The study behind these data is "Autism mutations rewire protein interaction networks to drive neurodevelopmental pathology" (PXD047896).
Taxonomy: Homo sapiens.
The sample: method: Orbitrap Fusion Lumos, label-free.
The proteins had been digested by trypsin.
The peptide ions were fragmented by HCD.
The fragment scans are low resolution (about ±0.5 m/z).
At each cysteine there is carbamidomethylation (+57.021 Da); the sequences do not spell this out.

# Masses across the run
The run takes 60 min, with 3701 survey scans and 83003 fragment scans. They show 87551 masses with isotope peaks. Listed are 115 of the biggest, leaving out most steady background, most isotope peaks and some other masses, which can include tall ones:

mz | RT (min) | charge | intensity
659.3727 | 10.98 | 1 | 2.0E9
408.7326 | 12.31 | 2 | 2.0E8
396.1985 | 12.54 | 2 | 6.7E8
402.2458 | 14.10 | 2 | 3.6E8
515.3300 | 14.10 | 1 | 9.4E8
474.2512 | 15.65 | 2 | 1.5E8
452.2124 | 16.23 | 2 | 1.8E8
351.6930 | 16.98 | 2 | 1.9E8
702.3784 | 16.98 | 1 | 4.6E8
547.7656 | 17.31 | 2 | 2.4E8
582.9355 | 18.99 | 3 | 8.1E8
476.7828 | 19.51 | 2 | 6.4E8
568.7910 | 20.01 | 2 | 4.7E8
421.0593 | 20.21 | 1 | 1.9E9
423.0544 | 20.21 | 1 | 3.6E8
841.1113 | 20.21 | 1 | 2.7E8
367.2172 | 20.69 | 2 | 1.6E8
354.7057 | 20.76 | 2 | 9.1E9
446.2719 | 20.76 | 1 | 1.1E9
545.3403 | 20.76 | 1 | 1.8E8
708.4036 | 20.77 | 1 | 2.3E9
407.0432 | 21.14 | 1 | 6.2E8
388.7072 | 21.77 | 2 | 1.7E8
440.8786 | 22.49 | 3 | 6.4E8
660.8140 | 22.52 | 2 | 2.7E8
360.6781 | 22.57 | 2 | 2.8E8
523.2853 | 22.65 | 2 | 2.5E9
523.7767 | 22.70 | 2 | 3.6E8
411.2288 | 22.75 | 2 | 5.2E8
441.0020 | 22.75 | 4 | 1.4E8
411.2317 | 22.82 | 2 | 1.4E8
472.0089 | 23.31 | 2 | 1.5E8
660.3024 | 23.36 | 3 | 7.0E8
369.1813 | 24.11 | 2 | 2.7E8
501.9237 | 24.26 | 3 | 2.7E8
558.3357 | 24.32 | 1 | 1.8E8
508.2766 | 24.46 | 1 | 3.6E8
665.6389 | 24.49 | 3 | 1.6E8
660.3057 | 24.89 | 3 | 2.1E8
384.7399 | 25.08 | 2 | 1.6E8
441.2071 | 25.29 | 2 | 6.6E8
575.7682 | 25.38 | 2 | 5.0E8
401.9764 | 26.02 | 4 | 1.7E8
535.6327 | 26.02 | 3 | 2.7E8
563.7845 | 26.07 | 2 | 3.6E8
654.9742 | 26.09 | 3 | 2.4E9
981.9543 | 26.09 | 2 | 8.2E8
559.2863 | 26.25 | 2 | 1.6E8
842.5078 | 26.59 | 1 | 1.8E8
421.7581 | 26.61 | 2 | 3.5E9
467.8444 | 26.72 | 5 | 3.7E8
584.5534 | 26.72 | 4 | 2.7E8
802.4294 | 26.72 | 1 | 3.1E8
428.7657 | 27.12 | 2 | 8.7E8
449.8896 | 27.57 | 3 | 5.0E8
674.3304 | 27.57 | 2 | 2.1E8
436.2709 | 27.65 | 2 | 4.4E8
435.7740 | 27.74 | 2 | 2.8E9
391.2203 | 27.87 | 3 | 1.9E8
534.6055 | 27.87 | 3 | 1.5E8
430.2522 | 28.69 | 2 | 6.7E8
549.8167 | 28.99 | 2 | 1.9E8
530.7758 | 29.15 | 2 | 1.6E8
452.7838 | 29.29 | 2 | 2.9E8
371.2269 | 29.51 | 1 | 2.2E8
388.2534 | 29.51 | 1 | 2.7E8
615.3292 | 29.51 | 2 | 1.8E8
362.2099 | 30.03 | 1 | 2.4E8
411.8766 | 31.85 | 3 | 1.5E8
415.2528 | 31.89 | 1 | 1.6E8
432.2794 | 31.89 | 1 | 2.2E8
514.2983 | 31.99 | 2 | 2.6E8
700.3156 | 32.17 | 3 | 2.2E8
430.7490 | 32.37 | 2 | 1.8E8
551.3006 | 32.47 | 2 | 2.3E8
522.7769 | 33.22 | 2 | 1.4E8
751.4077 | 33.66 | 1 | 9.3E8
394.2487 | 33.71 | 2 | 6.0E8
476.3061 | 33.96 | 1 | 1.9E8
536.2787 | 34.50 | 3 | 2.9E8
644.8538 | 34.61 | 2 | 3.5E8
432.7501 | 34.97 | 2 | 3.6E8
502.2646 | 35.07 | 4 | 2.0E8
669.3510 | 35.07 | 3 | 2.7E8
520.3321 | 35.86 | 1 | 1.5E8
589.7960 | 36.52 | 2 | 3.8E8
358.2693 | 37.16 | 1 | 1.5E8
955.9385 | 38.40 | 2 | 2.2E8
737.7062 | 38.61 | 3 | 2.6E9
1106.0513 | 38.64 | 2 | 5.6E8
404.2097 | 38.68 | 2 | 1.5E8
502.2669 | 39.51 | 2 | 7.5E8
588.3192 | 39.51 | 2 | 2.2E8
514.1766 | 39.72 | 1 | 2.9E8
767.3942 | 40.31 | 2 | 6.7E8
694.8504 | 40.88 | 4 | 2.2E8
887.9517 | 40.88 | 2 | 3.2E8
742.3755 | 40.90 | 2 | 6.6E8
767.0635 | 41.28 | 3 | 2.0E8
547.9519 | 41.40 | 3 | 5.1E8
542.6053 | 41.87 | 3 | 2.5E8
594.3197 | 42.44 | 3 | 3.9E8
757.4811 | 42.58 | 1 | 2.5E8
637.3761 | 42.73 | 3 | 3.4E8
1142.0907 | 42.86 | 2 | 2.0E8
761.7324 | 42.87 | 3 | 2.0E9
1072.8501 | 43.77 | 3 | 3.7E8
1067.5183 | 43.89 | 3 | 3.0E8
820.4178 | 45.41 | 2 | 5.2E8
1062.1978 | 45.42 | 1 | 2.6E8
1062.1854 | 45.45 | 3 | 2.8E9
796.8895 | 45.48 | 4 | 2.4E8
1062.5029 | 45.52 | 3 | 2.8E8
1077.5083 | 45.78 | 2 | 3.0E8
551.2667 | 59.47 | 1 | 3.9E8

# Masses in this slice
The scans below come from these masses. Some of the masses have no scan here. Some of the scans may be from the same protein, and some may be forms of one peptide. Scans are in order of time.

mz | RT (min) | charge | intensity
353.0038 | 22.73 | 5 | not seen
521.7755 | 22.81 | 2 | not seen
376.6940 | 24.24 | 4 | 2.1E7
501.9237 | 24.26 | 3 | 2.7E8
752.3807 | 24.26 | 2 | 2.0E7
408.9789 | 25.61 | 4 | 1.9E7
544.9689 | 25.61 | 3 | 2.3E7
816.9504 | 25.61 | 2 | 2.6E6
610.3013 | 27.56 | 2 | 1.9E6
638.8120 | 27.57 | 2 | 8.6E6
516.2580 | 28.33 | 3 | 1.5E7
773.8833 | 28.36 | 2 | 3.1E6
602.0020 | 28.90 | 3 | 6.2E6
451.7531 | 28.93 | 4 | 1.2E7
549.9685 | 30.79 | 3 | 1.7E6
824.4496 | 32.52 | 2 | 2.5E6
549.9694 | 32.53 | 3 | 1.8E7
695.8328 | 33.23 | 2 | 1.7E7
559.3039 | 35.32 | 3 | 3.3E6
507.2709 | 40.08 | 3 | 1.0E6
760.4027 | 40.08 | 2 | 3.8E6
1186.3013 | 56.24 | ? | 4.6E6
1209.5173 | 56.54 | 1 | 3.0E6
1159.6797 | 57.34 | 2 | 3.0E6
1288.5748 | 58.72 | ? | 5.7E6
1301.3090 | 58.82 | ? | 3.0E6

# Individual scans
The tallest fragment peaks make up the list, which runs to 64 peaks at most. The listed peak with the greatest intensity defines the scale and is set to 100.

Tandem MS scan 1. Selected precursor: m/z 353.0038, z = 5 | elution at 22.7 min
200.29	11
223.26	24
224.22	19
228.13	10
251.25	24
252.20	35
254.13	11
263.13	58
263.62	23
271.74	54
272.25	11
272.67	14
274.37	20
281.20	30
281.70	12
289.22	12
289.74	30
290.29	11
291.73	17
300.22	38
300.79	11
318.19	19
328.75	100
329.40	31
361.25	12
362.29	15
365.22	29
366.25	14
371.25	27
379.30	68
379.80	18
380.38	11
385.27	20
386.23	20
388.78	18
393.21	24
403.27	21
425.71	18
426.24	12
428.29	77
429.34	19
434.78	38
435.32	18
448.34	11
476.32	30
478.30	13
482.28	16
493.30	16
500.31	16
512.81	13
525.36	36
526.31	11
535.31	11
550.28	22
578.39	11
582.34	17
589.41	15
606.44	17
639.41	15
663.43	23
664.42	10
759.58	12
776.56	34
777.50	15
Possible sequences: {"KLHNILGVETGGPGGRR": 0.99}
Ion assignments: y7++ at 328.75, b3 or y8++ at 379.30, y5++ at 271.74, y6++ at 300.22, b7 at 776.56, y10+++ at 329.40, b5 at 606.44, b4 or y10++ at 493.30, b7 isotope at 777.50, b3-H2O at 361.25, y12++ or a5 at 578.39

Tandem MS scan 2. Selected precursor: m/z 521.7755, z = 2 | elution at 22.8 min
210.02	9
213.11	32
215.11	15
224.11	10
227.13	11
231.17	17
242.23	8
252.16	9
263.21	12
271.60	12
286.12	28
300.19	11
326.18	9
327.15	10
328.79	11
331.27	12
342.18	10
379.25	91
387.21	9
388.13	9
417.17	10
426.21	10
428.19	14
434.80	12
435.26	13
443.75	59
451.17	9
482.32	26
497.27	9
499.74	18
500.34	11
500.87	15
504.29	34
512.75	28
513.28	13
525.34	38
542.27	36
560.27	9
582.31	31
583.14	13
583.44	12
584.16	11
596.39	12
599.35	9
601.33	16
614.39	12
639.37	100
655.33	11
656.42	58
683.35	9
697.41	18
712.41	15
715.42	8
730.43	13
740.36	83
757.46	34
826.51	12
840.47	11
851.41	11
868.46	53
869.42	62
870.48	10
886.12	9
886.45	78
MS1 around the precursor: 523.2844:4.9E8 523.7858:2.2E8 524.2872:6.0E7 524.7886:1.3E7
Possible sequences: {"GVETGGPGGRR": 0.99}
Ion assignments: y8++ at 379.25, y9 at 886.45, y9++ at 443.75, y7 at 656.42, b10 at 868.46, y5 at 542.27, y8 at 757.46, prec-H2O++ at 512.75, b3 at 286.12, b9 at 712.41, y4-NH3 at 428.19, y2 at 331.27, y7++ at 328.79, b8 at 655.33, b10-NH3 at 851.41, b5-H2O at 426.21, y6 at 599.35, b4 at 387.21

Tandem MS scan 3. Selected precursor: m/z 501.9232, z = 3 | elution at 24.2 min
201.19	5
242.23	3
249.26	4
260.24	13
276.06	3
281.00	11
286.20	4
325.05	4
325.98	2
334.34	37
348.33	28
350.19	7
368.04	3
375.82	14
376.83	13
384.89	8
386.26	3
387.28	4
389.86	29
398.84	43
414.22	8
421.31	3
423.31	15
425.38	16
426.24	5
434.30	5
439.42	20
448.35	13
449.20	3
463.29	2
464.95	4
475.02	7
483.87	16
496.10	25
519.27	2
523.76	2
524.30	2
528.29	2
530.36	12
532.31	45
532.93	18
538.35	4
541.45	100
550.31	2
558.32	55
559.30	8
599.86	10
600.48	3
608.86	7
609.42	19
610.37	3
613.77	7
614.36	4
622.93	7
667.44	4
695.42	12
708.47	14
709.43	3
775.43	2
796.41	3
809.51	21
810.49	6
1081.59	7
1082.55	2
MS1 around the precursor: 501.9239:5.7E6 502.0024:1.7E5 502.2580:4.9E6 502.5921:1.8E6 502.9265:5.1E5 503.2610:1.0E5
Possible sequences: {"RAGESGHTVADYLK": 0.99}
Ion assignments: b11++ at 541.45, b6 at 558.32, b11-H2O++ at 532.31, b8++ at 398.84, b8-H2O++ at 389.86, b7++ at 348.33, prec-H2O+++ at 496.10, y7 at 809.51, b9-H2O++ at 439.42, y5 at 609.42, b10++ at 483.87, y3 at 423.31, y6 at 708.47, y2 at 260.24, b9++ at 448.35, a6 at 530.36, b7 at 695.42, b4 at 414.22, b6 isotope at 559.30, b11 at 1081.59, b12++ at 622.93, y7 isotope at 810.49, y4 at 538.35, y6 isotope at 709.43, y2-H2O at 242.23, b8 at 796.41, a4 at 386.26, b11 isotope at 1082.55

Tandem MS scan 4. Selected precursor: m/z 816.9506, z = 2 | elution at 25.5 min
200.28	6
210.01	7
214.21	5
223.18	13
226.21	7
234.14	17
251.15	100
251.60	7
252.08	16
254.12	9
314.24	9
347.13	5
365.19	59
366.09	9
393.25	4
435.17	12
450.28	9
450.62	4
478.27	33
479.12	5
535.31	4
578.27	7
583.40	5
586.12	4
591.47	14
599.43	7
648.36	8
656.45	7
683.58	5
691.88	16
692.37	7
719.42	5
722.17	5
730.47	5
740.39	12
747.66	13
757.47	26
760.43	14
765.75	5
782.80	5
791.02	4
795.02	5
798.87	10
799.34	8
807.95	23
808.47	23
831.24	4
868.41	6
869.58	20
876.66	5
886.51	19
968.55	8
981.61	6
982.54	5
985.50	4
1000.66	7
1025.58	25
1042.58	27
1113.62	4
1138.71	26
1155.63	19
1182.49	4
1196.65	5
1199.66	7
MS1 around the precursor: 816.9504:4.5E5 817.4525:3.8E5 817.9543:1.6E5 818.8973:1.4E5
Relative to scan 2, this peptide measures about 590.35 Da heavier. Shared peaks include that scan's y6, y7, y8 and y9. Moved by the same mass: scan 2's b3 to 876.66 (b8 here).
Possible sequences: {"LHNILGVETGGPGGRR": 0.99}
Ion assignments: b2 at 251.15, b3 at 365.19, b4 at 478.27, y11 at 1042.58, y8 at 757.47, y12-NH3 at 1138.71, y11-NH3 at 1025.58, prec-H2O++ at 807.95, y12 at 1155.63, y9 at 886.51, b2-NH3 at 234.14, y14++ at 691.88, b5 at 591.47, y15++ at 760.43, b7 at 747.66, a2 at 223.18, y8-NH3 at 740.39, b3 isotope at 366.09, y2-NH3 at 314.24, a4 at 450.28, y10-NH3 at 968.55, b6 at 648.36, y6 at 599.43, y7 at 656.45, y12++ at 578.27, y9-H2O at 868.41, b3-H2O at 347.13, a7 at 719.42, b7-NH3 at 730.47, b4 isotope at 479.12, b8 at 876.66, y10 at 985.50

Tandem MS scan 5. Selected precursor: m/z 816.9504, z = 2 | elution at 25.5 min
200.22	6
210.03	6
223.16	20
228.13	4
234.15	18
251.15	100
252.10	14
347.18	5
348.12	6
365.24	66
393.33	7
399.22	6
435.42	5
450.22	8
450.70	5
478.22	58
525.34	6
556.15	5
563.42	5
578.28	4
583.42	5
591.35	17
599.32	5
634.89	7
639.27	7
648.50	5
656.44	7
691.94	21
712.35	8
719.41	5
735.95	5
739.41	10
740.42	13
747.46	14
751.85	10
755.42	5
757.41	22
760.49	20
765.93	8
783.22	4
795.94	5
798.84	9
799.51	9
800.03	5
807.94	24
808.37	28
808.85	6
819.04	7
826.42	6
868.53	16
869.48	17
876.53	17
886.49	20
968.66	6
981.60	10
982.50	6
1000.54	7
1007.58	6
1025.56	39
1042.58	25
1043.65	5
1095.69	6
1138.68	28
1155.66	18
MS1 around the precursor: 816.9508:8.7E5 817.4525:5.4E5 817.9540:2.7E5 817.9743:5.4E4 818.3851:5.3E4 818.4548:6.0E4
The same precursor as scan 4 and at about the same time. Shared peaks include that scan's y6, y7, y8, y9, y11, y12, y14++ and y15++.
Possible sequences: {"LHNILGVETGGPGGRR": 0.99}
Ion assignments: b2 at 251.15, b3 at 365.24, b4 at 478.22, y11-NH3 at 1025.56, y12-NH3 at 1138.68, y11 at 1042.58, prec-H2O++ at 807.94, y8 at 757.41, y14++ at 691.94, a2 at 223.16, y15++ at 760.49, y9 at 886.49, y12 at 1155.66, b2-NH3 at 234.15, b8 at 876.53, b5 at 591.35, y9-NH3 at 869.48, y9-H2O at 868.53, b7 at 747.46, y8-NH3 at 740.42, y8-H2O at 739.41, a4 at 450.22, y13++ at 634.89, y7 at 656.44, y7-NH3 at 639.27, y5-NH3 at 525.34, b3-NH3 at 348.12, b6 at 648.50, y11 isotope at 1043.65, y6 at 599.32, a5 at 563.42, a7 at 719.41, b3-H2O at 347.18

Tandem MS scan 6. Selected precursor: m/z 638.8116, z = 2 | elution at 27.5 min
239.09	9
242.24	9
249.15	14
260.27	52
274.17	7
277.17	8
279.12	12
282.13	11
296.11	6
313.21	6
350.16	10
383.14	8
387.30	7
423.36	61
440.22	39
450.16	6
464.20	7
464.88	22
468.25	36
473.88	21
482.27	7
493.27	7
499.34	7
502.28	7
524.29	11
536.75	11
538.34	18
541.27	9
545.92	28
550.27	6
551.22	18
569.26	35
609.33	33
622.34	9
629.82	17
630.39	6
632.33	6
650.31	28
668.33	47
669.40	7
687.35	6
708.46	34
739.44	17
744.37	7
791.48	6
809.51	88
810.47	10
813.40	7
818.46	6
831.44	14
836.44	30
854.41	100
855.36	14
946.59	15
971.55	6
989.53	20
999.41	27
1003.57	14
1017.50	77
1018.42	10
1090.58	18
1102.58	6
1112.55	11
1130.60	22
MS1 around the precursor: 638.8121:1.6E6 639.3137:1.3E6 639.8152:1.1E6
Compared with scan 3, this peptide measures about 227.14 Da lighter. Recurring here: scan 3's y2, y3, y4, y5, y6 and y7. Moved by the same mass: scan 3's b7 to 468.25 (b5 here), b8 to 569.26 (b6 here), b11 to 854.41 (b9 here).
Possible sequences: {"GESGHTVADYLK": 0.99}
Ion assignments: b9 at 854.41, y7 at 809.51, b10 at 1017.50, y3 at 423.36, y2 at 260.27, b7 at 668.33, a5 at 440.22, b5 at 468.25, b6 at 569.26, y6 at 708.46, y5 at 609.33, b9-H2O at 836.44, y10++ at 545.92, b7-H2O at 650.31, b10-H2O at 999.41, b11 at 1130.60, y8++ at 473.88, a10 at 989.53, b6-H2O at 551.22, y10 at 1090.58, y4 at 538.34, b8 at 739.44, prec-H2O++ at 629.82, y8 at 946.59, b9 isotope at 855.36, y9 at 1003.57, b11-H2O at 1112.55, y7 isotope at 810.47, b10 isotope at 1018.42, y2-H2O at 242.24, a6 at 541.27, b3 at 274.17, y9++ at 502.28, b7 isotope at 669.40, b5-H2O at 450.16, b4-H2O at 313.21, a11 at 1102.58, y7-H2O at 791.48

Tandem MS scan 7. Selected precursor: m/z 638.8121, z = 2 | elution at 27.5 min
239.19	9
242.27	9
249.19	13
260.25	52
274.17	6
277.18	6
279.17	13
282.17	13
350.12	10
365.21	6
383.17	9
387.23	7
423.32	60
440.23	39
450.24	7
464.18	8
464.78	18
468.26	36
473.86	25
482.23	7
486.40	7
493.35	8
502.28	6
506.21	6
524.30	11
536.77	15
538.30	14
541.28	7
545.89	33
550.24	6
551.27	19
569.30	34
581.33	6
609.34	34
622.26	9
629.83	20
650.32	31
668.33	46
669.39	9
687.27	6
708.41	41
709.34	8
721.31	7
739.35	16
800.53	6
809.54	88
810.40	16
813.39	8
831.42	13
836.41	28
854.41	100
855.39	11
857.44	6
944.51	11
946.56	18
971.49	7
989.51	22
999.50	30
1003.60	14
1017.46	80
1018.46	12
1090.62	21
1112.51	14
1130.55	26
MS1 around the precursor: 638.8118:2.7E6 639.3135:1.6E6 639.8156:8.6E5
Same precursor as scan 6 and at about the same time. Recurring here: scan 6's y6, y7, y8, y8++, y9, y9++, y10 and y10++.
Possible sequences: {"GESGHTVADYLK": 0.99}
Ion assignments: b9 at 854.41, y7 at 809.54, b10 at 1017.46, y3 at 423.32, y2 at 260.25, b7 at 668.33, y6 at 708.41, a5 at 440.23, b5 at 468.26, y5 at 609.34, b6 at 569.30, y10++ at 545.89, b7-H2O at 650.32, b10-H2O at 999.50, b9-H2O at 836.41, b11 at 1130.55, y8++ at 473.86, a10 at 989.51, y10 at 1090.62, prec-H2O++ at 629.83, b6-H2O at 551.27, y8 at 946.56, b8 at 739.35, y7 isotope at 810.40, b11-H2O at 1112.51, y9 at 1003.60, y4 at 538.30, b10 isotope at 1018.46, b9 isotope at 855.39, y2-H2O at 242.27, b7 isotope at 669.39, y6 isotope at 709.34, a6 at 541.28, b8-H2O at 721.31, b5-H2O at 450.24, y9++ at 502.28, b3 at 274.17

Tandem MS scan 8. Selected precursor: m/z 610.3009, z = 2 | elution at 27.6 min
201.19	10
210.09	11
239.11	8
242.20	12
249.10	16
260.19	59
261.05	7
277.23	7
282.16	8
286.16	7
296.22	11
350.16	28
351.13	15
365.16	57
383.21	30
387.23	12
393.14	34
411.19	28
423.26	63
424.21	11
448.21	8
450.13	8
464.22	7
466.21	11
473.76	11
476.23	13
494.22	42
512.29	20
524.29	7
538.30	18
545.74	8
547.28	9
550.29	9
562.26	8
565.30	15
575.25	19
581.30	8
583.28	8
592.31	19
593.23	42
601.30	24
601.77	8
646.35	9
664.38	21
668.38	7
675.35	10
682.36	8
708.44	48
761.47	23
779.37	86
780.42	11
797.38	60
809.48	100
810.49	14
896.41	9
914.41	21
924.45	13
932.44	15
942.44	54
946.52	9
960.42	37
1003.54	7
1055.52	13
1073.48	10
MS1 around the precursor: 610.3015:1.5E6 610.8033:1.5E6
Relative to scan 6, the neutral mass is about 57.02 Da lighter. The two peak together, so the shorter may have broken off the longer in the ion source. The peaks in common include scan 6's y3, y4, y6, y7, y8, y8++, y9 and y10++. Moved by the same mass: that scan's b5 to 411.19 (b4 here), b6 to 512.29 (b5 here), b8 to 682.36 (b7 here), b9 to 797.38 (b8 here), b10 to 960.42 (b9 here).
Possible sequences: {"ESGHTVADYLK": 0.99}
Ion assignments: y7 at 809.48, b8-H2O at 779.37, y3 at 423.26, b8 at 797.38, y2 at 260.19, b9-H2O at 942.44, y6 at 708.44, b5-H2O at 494.22, b6-H2O at 593.23, b9 at 960.42, b4-H2O at 393.14, a4 at 383.21, b4 at 411.19, prec-H2O++ at 601.30, b7-H2O at 664.38, b5 at 512.29, y5-NH3 at 592.31, y4 at 538.30, a9 at 932.44, y7 isotope at 810.49, b10-H2O at 1055.52, y2-H2O at 242.20, y3 isotope at 424.21, b8-H2O isotope at 780.42, y8++ at 473.76, b10 at 1073.48, y8 at 946.52, b7 at 682.36, a6 at 583.28, y10++ at 545.74, y9 at 1003.54

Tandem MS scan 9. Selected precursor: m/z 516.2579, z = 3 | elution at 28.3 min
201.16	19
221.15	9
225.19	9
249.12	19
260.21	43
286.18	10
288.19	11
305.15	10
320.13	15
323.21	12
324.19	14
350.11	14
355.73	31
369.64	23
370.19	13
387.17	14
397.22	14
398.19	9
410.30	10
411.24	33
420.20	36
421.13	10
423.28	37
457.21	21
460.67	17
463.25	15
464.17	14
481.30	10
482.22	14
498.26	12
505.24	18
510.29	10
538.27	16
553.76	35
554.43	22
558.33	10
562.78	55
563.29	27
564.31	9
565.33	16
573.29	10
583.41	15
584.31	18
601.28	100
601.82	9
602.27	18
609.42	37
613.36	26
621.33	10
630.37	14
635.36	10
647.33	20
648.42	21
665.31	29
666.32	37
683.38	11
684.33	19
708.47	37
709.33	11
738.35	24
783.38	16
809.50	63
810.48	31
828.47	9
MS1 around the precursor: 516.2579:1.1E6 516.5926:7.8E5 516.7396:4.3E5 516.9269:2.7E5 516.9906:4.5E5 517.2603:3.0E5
Relative to scan 3, the neutral mass is about 43.00 Da heavier. Recurring here: that scan's y2, y3, y4, y5, y6 and y7. Moved by the same mass, divided by the ion's charge: that scan's b4 to 457.21, b6 to 601.28, b7 to 738.35, b7++ to 369.64, b8++ to 420.20.
Possible sequences: {"[Carbamyl]-RAGESGHTVADYLK": 0.60}
Ion assignments: b6 at 601.28, y7 at 809.50, b11++ at 562.78, y2 at 260.21, y5 at 609.42, y6 at 708.47, y3 at 423.28, b8++ at 420.20, b11-H2O++ at 553.76, b8-H2O++ at 411.24, y7 isotope at 810.48, b7 at 738.35, b7++ at 369.64, b4 at 457.21, b10++ at 505.24, b6-NH3 at 584.31, y4 at 538.27, y6 isotope at 709.33, a6 at 573.29

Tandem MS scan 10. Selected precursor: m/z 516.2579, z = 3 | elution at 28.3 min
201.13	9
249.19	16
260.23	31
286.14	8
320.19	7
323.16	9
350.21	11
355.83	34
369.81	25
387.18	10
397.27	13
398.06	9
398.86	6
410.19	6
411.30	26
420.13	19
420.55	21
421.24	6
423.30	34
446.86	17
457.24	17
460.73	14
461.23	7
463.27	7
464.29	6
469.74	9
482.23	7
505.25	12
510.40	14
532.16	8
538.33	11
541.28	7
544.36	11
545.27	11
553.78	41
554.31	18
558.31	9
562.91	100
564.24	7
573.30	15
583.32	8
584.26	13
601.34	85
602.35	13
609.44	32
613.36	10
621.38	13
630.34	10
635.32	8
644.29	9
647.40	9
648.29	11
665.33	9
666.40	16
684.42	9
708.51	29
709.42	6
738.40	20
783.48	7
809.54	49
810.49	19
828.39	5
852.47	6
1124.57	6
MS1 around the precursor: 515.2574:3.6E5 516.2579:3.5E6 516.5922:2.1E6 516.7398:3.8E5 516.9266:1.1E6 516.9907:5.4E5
Against scan 3, the neutral mass is about 43.00 Da heavier. Recurring here: scan 3's y2, y3, y4, y5, y6 and y7. Shifted by that mass, divided by the ion's charge: that scan's b4 to 457.24, b6 to 601.34, b7 to 738.40, b7++ to 369.81, b9++ to 469.74.
Possible sequences: {"[Carbamyl]-RAGESGHTVADYLK": 0.80}
Ion assignments: b11++ at 562.91, b6 at 601.34, y7 at 809.54, b11-H2O++ at 553.78, y3 at 423.30, y5 at 609.44, y2 at 260.23, y6 at 708.51, b8-H2O++ at 411.30, b7++ at 369.81, b7 at 738.40, y7 isotope at 810.49, b4 at 457.24, a6 at 573.30, prec-H2O+++ at 510.40, b6-NH3 at 584.26, b6 isotope at 602.35, b10++ at 505.25, b5 at 544.36, y4 at 538.33, b9++ at 469.74, b12++ at 644.29, b6-H2O at 583.32, b12-H2O++ at 635.32, b11 at 1124.57, y6 isotope at 709.42

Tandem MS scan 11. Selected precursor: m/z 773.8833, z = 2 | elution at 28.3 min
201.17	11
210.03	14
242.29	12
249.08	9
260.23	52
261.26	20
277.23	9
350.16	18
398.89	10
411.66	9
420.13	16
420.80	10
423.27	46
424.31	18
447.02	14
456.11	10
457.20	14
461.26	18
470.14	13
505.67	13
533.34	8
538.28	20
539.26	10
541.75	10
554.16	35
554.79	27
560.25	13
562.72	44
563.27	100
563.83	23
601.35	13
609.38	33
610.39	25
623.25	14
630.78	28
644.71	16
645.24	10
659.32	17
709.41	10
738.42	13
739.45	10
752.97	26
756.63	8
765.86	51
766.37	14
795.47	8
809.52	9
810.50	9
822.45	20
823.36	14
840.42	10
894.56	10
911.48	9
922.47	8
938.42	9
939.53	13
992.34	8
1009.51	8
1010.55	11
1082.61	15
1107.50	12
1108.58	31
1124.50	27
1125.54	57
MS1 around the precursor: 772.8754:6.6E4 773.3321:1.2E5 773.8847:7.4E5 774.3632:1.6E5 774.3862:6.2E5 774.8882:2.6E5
Possible sequences: {"[Carbamyl]-RAGESGHTVADYLK": 0.30}
Ion assignments: y2 at 260.23, prec-NH3++ at 765.86, y3 at 423.27, b11++ at 562.72, y5 at 609.38, b11 at 1124.50, b8-NH3 at 822.45, y4 at 538.28, y3 isotope at 424.31, b4 at 457.20, b8-NH3 isotope at 823.36, b7 at 738.42, b6 at 601.35, y2-H2O at 242.29, b11-NH3 at 1107.50, y7 at 809.52, b9 at 938.42, b10 at 1009.51, b10-NH3 at 992.34

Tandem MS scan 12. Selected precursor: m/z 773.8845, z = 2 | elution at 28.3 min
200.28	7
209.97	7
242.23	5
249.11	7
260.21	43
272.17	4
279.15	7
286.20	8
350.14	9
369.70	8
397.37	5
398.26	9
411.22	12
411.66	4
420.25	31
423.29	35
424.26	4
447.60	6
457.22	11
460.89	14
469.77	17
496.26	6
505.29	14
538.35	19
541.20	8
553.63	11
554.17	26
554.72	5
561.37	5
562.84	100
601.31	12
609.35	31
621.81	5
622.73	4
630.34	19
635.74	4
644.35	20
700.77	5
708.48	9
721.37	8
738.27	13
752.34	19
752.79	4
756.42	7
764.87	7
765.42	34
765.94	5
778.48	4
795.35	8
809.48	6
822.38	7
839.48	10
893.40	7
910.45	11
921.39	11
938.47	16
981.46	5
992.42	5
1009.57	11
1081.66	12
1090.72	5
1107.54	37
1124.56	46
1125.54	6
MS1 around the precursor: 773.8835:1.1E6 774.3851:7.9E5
Compared with scan 3, this peptide measures about 43.01 Da heavier. The peaks in common include scan 3's y2, y3, y4, y5, y6 and y7. Moved by the same mass, divided by the ion's charge: scan 3's b4 to 457.22, b6 to 601.31, b7 to 738.27, b8 to 839.48, b8++ to 420.25.
Possible sequences: {"[Carbamyl]-RAGESGHTVADYLK": 0.55}
Ion assignments: b11++ at 562.84, b11 at 1124.56, y2 at 260.21, b11-NH3 at 1107.54, y3 at 423.29, b8++ at 420.25, y5 at 609.35, b12++ at 644.35, y4 at 538.35, b9++ at 469.77, b9 at 938.47, b10++ at 505.29, b7 at 738.27, b6 at 601.31, a9 at 910.45, b10 at 1009.57, b4 at 457.22, b9-NH3 at 921.39, b8 at 839.48, y6 at 708.48, b7-NH3 at 721.37, b8-NH3 at 822.38, prec-H2O++ at 764.87, b1 at 200.28, y7 at 809.48, b11 isotope at 1125.54, y2-H2O at 242.23, y10 at 1090.72, b10-NH3 at 992.42, y3 isotope at 424.26

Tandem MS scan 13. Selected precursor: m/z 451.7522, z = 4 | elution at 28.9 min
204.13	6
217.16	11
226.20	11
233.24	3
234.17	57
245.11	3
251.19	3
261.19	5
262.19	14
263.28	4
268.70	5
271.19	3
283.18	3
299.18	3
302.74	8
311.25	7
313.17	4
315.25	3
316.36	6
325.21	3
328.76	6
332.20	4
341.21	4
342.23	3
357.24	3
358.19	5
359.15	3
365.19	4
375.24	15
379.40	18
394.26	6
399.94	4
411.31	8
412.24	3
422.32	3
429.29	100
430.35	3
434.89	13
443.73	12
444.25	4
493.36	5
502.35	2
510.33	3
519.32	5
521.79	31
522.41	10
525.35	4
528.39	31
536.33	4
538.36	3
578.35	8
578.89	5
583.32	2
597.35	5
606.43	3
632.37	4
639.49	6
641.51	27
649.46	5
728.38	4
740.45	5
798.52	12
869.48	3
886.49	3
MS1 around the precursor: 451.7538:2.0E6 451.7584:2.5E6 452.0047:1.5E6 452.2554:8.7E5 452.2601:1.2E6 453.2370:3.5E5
Against scan 4, this peptide measures about 171.09 Da heavier. Recurring here: scan 4's y9 and y12++. Shifted by that mass: scan 4's b2 to 422.32 (b3 here), b3 to 536.33 (b4 here), b4 to 649.46 (b5 here).
Possible sequences: {"[Carbamyl]-KLHNILGVETGGPGGRR": 0.85}
Ion assignments: y11++ at 521.79, y8++ at 379.40, y9-H2O++ at 434.89, y9++ at 443.73, y12++ at 578.35, a3 at 394.26, y10++ at 493.36, b5 at 649.46, b4 at 536.33, b3 at 422.32, y9 at 886.49

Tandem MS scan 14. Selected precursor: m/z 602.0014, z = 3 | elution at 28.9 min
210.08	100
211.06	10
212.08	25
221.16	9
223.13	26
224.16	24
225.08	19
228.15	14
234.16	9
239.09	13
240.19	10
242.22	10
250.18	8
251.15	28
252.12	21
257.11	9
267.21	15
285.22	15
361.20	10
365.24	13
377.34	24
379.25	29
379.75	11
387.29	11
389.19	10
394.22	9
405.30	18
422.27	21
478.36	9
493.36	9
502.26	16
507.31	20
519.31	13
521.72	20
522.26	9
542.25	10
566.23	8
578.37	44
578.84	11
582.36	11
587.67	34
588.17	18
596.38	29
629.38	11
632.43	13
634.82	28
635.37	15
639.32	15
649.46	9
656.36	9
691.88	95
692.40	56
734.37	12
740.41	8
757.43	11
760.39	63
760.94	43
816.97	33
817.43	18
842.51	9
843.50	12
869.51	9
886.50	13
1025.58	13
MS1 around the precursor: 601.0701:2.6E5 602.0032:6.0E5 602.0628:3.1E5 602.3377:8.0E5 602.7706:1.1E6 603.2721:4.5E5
Same neutral mass as scan 13, at another charge and at about the same time. Shared peaks include that scan's b3, b5, y8++, y9, y10++, y11++ and y12++.
Possible sequences: {"[Carbamyl]-KLHNILGVETGGPGGRR": 0.90}
Ion assignments: y14++ at 691.88, y15++ at 760.39, y12++ at 578.37, y16++ at 816.97, y8++ at 379.25, y13++ at 634.82, b3 at 422.27, y11++ at 521.72, b2 at 285.22, y7-NH3 at 639.32, b2-H2O at 267.21, b4-NH3 at 519.31, y9 at 886.50, y8 at 757.43, y5 at 542.25, a3 at 394.22, y10++ at 493.36, a2 at 257.11, b5 at 649.46, y7 at 656.36

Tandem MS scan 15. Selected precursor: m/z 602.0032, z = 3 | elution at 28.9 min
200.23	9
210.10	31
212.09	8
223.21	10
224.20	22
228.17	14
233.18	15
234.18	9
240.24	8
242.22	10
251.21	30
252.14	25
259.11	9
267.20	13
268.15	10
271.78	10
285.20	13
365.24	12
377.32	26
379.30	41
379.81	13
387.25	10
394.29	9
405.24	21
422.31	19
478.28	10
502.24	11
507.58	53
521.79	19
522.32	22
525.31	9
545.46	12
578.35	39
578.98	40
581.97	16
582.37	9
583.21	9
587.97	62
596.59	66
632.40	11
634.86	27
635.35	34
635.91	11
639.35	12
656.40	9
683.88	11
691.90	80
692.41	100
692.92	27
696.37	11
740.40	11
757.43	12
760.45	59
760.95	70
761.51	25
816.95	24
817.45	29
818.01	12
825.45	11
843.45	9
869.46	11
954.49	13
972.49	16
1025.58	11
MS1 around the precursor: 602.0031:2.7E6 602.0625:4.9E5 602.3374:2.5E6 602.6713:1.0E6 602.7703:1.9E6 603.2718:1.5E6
The same precursor as scan 14 and at about the same time. Shared peaks include scan 14's y7, y8, y8++, y11++, y12++, y14++, y15++ and y16++.
Possible sequences: {"[Carbamyl]-KLHNILGVETGGPGGRR": 0.90}
Ion assignments: y14++ at 691.90, y15++ at 760.45, y15+++ at 507.58, y8++ at 379.30, y12++ at 578.35, y13++ at 635.35, y16++ at 817.45, b3-NH3 at 405.24, b3 at 422.31, y11++ at 521.79, b2-H2O at 267.20, b2 at 285.20, y8 at 757.43, y7-NH3 at 639.35, y4++ at 223.21, y5++ at 271.78, y5-NH3 at 525.31, a3 at 394.29, y7 at 656.40

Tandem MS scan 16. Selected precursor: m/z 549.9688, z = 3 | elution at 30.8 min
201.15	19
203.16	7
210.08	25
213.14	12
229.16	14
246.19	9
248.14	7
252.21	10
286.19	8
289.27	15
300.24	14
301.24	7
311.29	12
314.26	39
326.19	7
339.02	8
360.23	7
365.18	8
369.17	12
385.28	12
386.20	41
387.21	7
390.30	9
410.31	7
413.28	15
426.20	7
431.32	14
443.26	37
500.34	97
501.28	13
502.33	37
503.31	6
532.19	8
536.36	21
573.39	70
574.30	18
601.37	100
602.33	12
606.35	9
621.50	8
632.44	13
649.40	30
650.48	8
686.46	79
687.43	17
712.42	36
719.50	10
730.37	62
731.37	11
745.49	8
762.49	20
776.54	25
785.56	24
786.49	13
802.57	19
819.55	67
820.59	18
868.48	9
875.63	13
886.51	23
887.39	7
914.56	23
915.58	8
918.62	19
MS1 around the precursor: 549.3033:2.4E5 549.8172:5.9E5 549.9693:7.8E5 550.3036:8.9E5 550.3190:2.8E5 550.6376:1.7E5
Compared with scan 13, this peptide measures about 156.10 Da lighter. Recurring here: scan 13's b4 and b5. Shifted by that mass: scan 13's y9 to 730.37 (y8 here).
Possible sequences: {"[Carbamyl]-KLHNILGVETGGPGGR": 0.70, "K[Carbamyl]LHNILGVETGGPGGR": 0.10}
Too few site-determining ions to place the modification firmly.
Ion assignments, assuming the first: y7 at 601.37, y6 at 500.34, b7 at 819.55, y8 at 730.37, y4 at 386.20, y5 at 443.26, b5 at 649.40, y10 at 886.51, b4 at 536.36, b6 at 762.49, b8 at 918.62, b7 isotope at 820.59, y3 at 289.27, y6 isotope at 501.28, y7 isotope at 602.33, y8 isotope at 731.37, b6-NH3 at 745.49, b5 isotope at 650.48, y4 isotope at 387.21, b7++ at 410.31, y10 isotope at 887.39, y5-NH3 at 426.20

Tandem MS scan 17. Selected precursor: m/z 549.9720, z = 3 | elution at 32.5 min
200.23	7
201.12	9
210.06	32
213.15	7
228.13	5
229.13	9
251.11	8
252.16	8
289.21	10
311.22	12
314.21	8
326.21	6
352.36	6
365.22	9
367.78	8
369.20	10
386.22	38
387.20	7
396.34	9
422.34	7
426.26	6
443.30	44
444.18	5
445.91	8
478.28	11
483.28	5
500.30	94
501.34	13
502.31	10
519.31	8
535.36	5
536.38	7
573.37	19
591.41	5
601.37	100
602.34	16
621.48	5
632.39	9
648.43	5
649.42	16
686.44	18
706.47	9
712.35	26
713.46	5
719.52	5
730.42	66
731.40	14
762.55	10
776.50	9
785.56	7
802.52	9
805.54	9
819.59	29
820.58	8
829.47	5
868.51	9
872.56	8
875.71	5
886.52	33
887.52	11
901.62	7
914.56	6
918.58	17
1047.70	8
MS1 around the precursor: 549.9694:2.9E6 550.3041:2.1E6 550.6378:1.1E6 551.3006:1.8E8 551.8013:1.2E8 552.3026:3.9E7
Compared with scan 13, this peptide measures about 156.09 Da lighter. Recurring here: scan 13's b3, b4 and b5. Shifted by that mass: scan 13's y9 to 730.42 (y8 here).
Possible sequences: {"[Carbamyl]-KLHNILGVETGGPGGR": 0.80, "K[Carbamyl]LHNILGVETGGPGGR": 0.05}
Too few site-determining ions to place the modification firmly.
Ion assignments, assuming the first: y7 at 601.37, y6 at 500.30, y8 at 730.42, y5 at 443.30, y4 at 386.22, y10 at 886.52, b7 at 819.59, y8-H2O at 712.35, b8 at 918.58, y7 isotope at 602.34, b5 at 649.42, y8 isotope at 731.40, y6 isotope at 501.34, y10 isotope at 887.52, b6 at 762.55, y4-NH3 at 369.20, y3 at 289.21, b7-NH3 at 802.52, y10-H2O at 868.51, b7 isotope at 820.58, b4-NH3 at 519.31, b9 at 1047.70, b3 at 422.34, b4 at 536.38, b8-NH3 at 901.62, y4 isotope at 387.20, y5-NH3 at 426.26, y9 at 829.47, y8-H2O isotope at 713.46, y6-NH3 at 483.28, y5 isotope at 444.18, a5 at 621.48

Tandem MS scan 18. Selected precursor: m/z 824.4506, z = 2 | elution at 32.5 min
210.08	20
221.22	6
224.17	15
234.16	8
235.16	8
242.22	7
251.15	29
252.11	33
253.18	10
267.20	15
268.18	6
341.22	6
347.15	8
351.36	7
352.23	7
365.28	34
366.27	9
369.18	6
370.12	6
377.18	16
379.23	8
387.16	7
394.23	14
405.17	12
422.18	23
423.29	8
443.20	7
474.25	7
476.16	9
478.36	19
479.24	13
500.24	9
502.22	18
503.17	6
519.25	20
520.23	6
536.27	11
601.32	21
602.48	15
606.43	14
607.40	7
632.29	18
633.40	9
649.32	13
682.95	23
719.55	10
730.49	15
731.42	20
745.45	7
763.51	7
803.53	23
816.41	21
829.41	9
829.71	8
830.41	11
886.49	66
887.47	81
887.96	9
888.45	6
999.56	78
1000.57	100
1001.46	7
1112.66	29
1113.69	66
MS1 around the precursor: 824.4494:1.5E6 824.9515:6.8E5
Relative to scan 13, the neutral mass is about 156.09 Da lighter. Recurring here: scan 13's b3, b4 and b5.
Possible sequences: {"[Carbamyl]-KLHNILGVETGGPGGR": 0.55}
Ion assignments: y11 at 999.56, y10 at 886.49, y12 at 1112.66, b3 at 422.18, y7 at 601.32, b4-NH3 at 519.25, b2-H2O at 267.20, a3 at 394.23, b5 at 649.32, b3-NH3 at 405.17, b4 at 536.27, y6 at 500.24, y9 at 829.41, b3 isotope at 423.29, y5 at 443.20, b6-NH3 at 745.45, y4-NH3 at 369.18, b4-NH3 isotope at 520.23

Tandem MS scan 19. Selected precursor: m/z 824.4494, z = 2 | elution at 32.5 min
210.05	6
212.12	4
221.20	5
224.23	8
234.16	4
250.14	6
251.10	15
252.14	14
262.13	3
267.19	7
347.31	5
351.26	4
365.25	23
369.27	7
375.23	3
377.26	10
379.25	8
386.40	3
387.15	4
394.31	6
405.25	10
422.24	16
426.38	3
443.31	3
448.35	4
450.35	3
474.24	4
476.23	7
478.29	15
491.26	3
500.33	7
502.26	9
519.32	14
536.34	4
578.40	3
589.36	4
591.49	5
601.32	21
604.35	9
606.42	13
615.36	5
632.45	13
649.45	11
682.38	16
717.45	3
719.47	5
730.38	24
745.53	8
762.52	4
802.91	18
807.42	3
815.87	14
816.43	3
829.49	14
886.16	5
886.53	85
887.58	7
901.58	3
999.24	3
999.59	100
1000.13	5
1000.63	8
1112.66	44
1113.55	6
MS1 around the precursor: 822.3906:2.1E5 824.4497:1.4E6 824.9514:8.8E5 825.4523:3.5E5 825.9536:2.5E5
Against scan 13, the neutral mass is about 156.10 Da lighter. Shared peaks include scan 13's b3, b4 and b5. Shifted by that mass: scan 13's y9 to 730.38 (y8 here).
Possible sequences: {"[Carbamyl]-KLHNILGVETGGPGGR": 0.85}
Ion assignments: y11 at 999.59, y10 at 886.53, y12 at 1112.66, y8 at 730.38, y7 at 601.32, b3 at 422.24, y14++ at 682.38, y9 at 829.49, b4-NH3 at 519.32, b5-NH3 at 632.45, b5 at 649.45, b3-NH3 at 405.25, b6-NH3 at 745.53, y4-NH3 at 369.27, y6 at 500.33, b2-H2O at 267.19, y10 isotope at 887.58, a3 at 394.31, y12 isotope at 1113.55, b4 at 536.34, b6 at 762.52, y5 at 443.31, b8-NH3 at 901.58, y4 at 386.40

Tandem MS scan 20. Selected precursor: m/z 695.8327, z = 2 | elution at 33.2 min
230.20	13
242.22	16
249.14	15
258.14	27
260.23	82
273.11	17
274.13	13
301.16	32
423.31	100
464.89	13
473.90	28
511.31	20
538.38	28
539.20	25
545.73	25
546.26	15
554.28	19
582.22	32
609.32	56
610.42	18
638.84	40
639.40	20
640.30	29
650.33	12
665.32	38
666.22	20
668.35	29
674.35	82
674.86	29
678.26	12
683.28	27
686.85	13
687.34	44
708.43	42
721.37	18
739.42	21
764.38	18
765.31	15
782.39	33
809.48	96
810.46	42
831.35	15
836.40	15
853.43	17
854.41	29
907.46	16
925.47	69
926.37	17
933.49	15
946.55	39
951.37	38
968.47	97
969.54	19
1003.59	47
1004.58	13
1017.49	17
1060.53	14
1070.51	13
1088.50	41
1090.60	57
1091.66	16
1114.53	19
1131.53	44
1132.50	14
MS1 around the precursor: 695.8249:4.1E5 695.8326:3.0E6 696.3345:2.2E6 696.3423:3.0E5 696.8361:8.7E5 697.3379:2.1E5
Against scan 3, the neutral mass is about 113.10 Da lighter. Shared peaks include that scan's y2, y3, y4, y5, y6 and y7. Shifted by that mass: scan 3's b4 to 301.16 (b3 here), b7 to 582.22 (b6 here), b8 to 683.28 (b7 here), b11 to 968.47 (b10 here).
Possible sequences: {"[Carbamyl]-AGESGHTVADYLK": 0.85}
Ion assignments: y3 at 423.31, b10 at 968.47, y7 at 809.48, y2 at 260.23, y10 at 1090.60, y5 at 609.32, y9 at 1003.59, b11 at 1131.53, y6 at 708.43, y7 isotope at 810.46, y12++ at 638.84, y8 at 946.55, b7-H2O at 665.32, b8 at 782.39, b3 at 301.16, b6 at 582.22, y8++ at 473.90, y4 at 538.38, b7 at 683.28, b7-H2O isotope at 666.22, b10 isotope at 969.54, a6 at 554.28, y5 isotope at 610.42, b8-H2O at 764.38, b9 at 853.43, a3 at 273.11, y2-H2O at 242.22, y10 isotope at 1091.66, b11 isotope at 1132.50, prec-H2O++ at 686.85, y9 isotope at 1004.58

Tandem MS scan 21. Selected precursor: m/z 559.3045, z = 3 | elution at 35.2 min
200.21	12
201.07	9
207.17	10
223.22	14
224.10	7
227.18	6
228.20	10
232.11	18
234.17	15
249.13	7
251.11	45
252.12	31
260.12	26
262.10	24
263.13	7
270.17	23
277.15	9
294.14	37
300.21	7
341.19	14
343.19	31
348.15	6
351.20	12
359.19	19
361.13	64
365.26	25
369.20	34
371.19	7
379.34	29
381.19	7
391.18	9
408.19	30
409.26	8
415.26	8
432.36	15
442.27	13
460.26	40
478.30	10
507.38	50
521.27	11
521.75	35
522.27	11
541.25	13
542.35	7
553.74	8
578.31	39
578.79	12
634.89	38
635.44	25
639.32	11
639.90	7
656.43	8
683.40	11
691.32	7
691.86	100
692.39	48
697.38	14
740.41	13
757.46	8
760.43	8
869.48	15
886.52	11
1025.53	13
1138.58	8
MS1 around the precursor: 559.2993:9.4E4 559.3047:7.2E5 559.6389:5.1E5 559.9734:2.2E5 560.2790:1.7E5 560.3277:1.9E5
Relative to scan 4, this peptide measures about 43.01 Da heavier. Shared peaks include that scan's y7, y8, y9, y12++ and y15++. Moved by the same mass: scan 4's b2 to 294.14, b3 to 408.19, b4 to 521.27.
Possible sequences: {"[Carbamyl]-LHNILGVETGGPGGRR": 0.85}
Ion assignments: y14++ or b6 at 691.86, b8++ at 460.26, y12++ at 578.31, y13++ at 634.89, b2 at 294.14, b3 at 408.19, y8++ at 379.34, y11++ at 522.27, y9 at 886.52, b4 at 521.27, y15++ at 760.43, prec-H2O+++ at 553.74, y7 at 656.43, y8 at 757.46, b3 isotope at 409.26, y6++ at 300.21

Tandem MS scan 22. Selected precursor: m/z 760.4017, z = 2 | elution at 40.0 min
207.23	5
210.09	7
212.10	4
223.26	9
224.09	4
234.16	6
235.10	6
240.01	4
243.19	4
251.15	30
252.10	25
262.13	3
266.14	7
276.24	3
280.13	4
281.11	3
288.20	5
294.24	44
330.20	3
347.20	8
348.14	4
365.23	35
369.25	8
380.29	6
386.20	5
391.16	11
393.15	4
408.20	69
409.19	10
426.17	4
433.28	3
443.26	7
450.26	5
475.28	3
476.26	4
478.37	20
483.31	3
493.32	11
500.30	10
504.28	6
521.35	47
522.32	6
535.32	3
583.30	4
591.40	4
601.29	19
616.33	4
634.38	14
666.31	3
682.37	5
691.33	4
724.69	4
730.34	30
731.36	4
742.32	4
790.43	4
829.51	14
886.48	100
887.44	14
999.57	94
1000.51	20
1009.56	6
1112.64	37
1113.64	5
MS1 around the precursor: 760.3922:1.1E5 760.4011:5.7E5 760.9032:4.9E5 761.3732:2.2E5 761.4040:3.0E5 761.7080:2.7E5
Against scan 19, this peptide measures about 128.10 Da lighter. Recurring here: that scan's y6, y7, y8, y9, y10, y11, y12 and y14++. Moved by the same mass: scan 19's b3 to 294.24 (b2 here), b4 to 408.20 (b3 here), b5 to 521.35 (b4 here), b6 to 634.38 (b5 here).
Possible sequences: {"[Carbamyl]-LHNILGVETGGPGGR": 0.90}
Ion assignments: y10 at 886.48, y11 at 999.57, b3 at 408.20, b4 at 521.35, b2 at 294.24, y12 at 1112.64, y8 at 730.34, y11 isotope at 1000.51, y7 at 601.29, b5 at 634.38, y9 at 829.51, y10 isotope at 887.44, b3-NH3 at 391.16, a4 at 493.32, y6 at 500.30, b3 isotope at 409.19, y4-NH3 at 369.25, a2 at 266.14, y5 at 443.26, a3 at 380.29, b4-NH3 at 504.28, b4 isotope at 522.32, y12 isotope at 1113.64, y14++ at 682.37, y4 at 386.20, y5-NH3 at 426.17, y7-H2O at 583.30, b6 at 691.33, y8 isotope at 731.36, b7 at 790.43, y6-NH3 at 483.31, b2-H2O at 276.24

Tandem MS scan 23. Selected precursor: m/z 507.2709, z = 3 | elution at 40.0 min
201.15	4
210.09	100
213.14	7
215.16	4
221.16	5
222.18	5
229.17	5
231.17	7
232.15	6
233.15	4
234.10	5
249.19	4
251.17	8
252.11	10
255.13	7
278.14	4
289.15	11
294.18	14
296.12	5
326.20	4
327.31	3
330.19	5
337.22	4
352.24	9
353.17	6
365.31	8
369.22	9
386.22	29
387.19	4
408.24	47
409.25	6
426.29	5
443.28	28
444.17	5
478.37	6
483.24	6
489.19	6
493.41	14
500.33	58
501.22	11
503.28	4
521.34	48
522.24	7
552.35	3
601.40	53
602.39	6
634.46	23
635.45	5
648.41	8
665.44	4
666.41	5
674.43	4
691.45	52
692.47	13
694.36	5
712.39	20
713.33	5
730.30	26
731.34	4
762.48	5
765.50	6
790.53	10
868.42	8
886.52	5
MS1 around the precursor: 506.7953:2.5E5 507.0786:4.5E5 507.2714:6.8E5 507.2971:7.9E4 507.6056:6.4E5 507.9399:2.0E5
The same neutral mass as scan 22, at another charge and at about the same time. The peaks in common include that scan's b6, b7, y4, y5, y6, y7, y8 and y10.
Possible sequences: {"[Carbamyl]-LHNILGVETGGPGGR": 0.85}
Ion assignments: y6 at 500.33, y7 at 601.40, b6 at 691.45, b4 at 521.34, b3 at 408.24, y4 at 386.22, y5 at 443.28, y8 at 730.30, b5 at 634.46, y8-H2O at 712.39, b2 at 294.18, a4 at 493.41, b6 isotope at 692.47, y6 isotope at 501.22, y3 at 289.15, b7 at 790.53, y4-NH3 at 369.22, b4 isotope at 522.24, y7 isotope at 602.39, b3 isotope at 409.25, y6-NH3 at 483.24, y5-NH3 at 426.29, b5 isotope at 635.45, y10 at 886.52, y5 isotope at 444.17, y8 isotope at 731.34, y4 isotope at 387.19, y2-NH3 at 215.16, b4-H2O at 503.28

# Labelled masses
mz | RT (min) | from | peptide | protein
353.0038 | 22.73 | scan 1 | KLHNILGVETGGPGGRR | DYRK1A
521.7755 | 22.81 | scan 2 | GVETGGPGGRR | DYRK1A
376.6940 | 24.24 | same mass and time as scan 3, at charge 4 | RAGESGHTVADYLK | DYRK1A
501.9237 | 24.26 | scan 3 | RAGESGHTVADYLK | DYRK1A
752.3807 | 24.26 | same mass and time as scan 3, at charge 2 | RAGESGHTVADYLK | DYRK1A
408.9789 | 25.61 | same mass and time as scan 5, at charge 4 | LHNILGVETGGPGGRR | DYRK1A
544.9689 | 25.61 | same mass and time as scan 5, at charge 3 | LHNILGVETGGPGGRR | DYRK1A
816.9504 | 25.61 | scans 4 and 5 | LHNILGVETGGPGGRR | DYRK1A
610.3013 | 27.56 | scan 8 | ESGHTVADYLK | DYRK1A
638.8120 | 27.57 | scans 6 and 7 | GESGHTVADYLK | DYRK1A
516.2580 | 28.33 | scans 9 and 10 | [Carbamyl]-RAGESGHTVADYLK (uncertain) | DYRK1A, if the peptide is right
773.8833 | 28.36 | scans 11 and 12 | [Carbamyl]-RAGESGHTVADYLK (uncertain) | DYRK1A, if the peptide is right
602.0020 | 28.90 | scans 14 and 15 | [Carbamyl]-KLHNILGVETGGPGGRR | DYRK1A
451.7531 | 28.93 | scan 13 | [Carbamyl]-KLHNILGVETGGPGGRR | DYRK1A
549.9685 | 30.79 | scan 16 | [Carbamyl]-KLHNILGVETGGPGGR (uncertain) | DYRK1A, if the peptide is right
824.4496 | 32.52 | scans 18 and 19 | [Carbamyl]-KLHNILGVETGGPGGR | DYRK1A
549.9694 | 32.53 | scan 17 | [Carbamyl]-KLHNILGVETGGPGGR (site uncertain) | DYRK1A
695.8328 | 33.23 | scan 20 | [Carbamyl]-AGESGHTVADYLK | DYRK1A
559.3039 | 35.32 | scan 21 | [Carbamyl]-LHNILGVETGGPGGRR | DYRK1A
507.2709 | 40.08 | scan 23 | [Carbamyl]-LHNILGVETGGPGGR | DYRK1A
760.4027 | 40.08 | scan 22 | [Carbamyl]-LHNILGVETGGPGGR | DYRK1A
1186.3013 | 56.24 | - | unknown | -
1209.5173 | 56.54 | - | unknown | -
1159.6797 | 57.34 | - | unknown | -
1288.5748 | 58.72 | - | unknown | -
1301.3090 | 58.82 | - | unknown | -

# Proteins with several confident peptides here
- Scans 1, 2, 3, 4, 5, 6, 7, 8, 13, 14, 15, 17, 19, 20, 21, 22 and 23: 9 peptides of Dual specificity tyrosine-phosphorylation-regulated kinase 1A (DYRK1A, Q13627). These scans cover residues 422-451 of its 763 residues. Scans 9, 10, 11, 12, 16 and 18 may belong here too.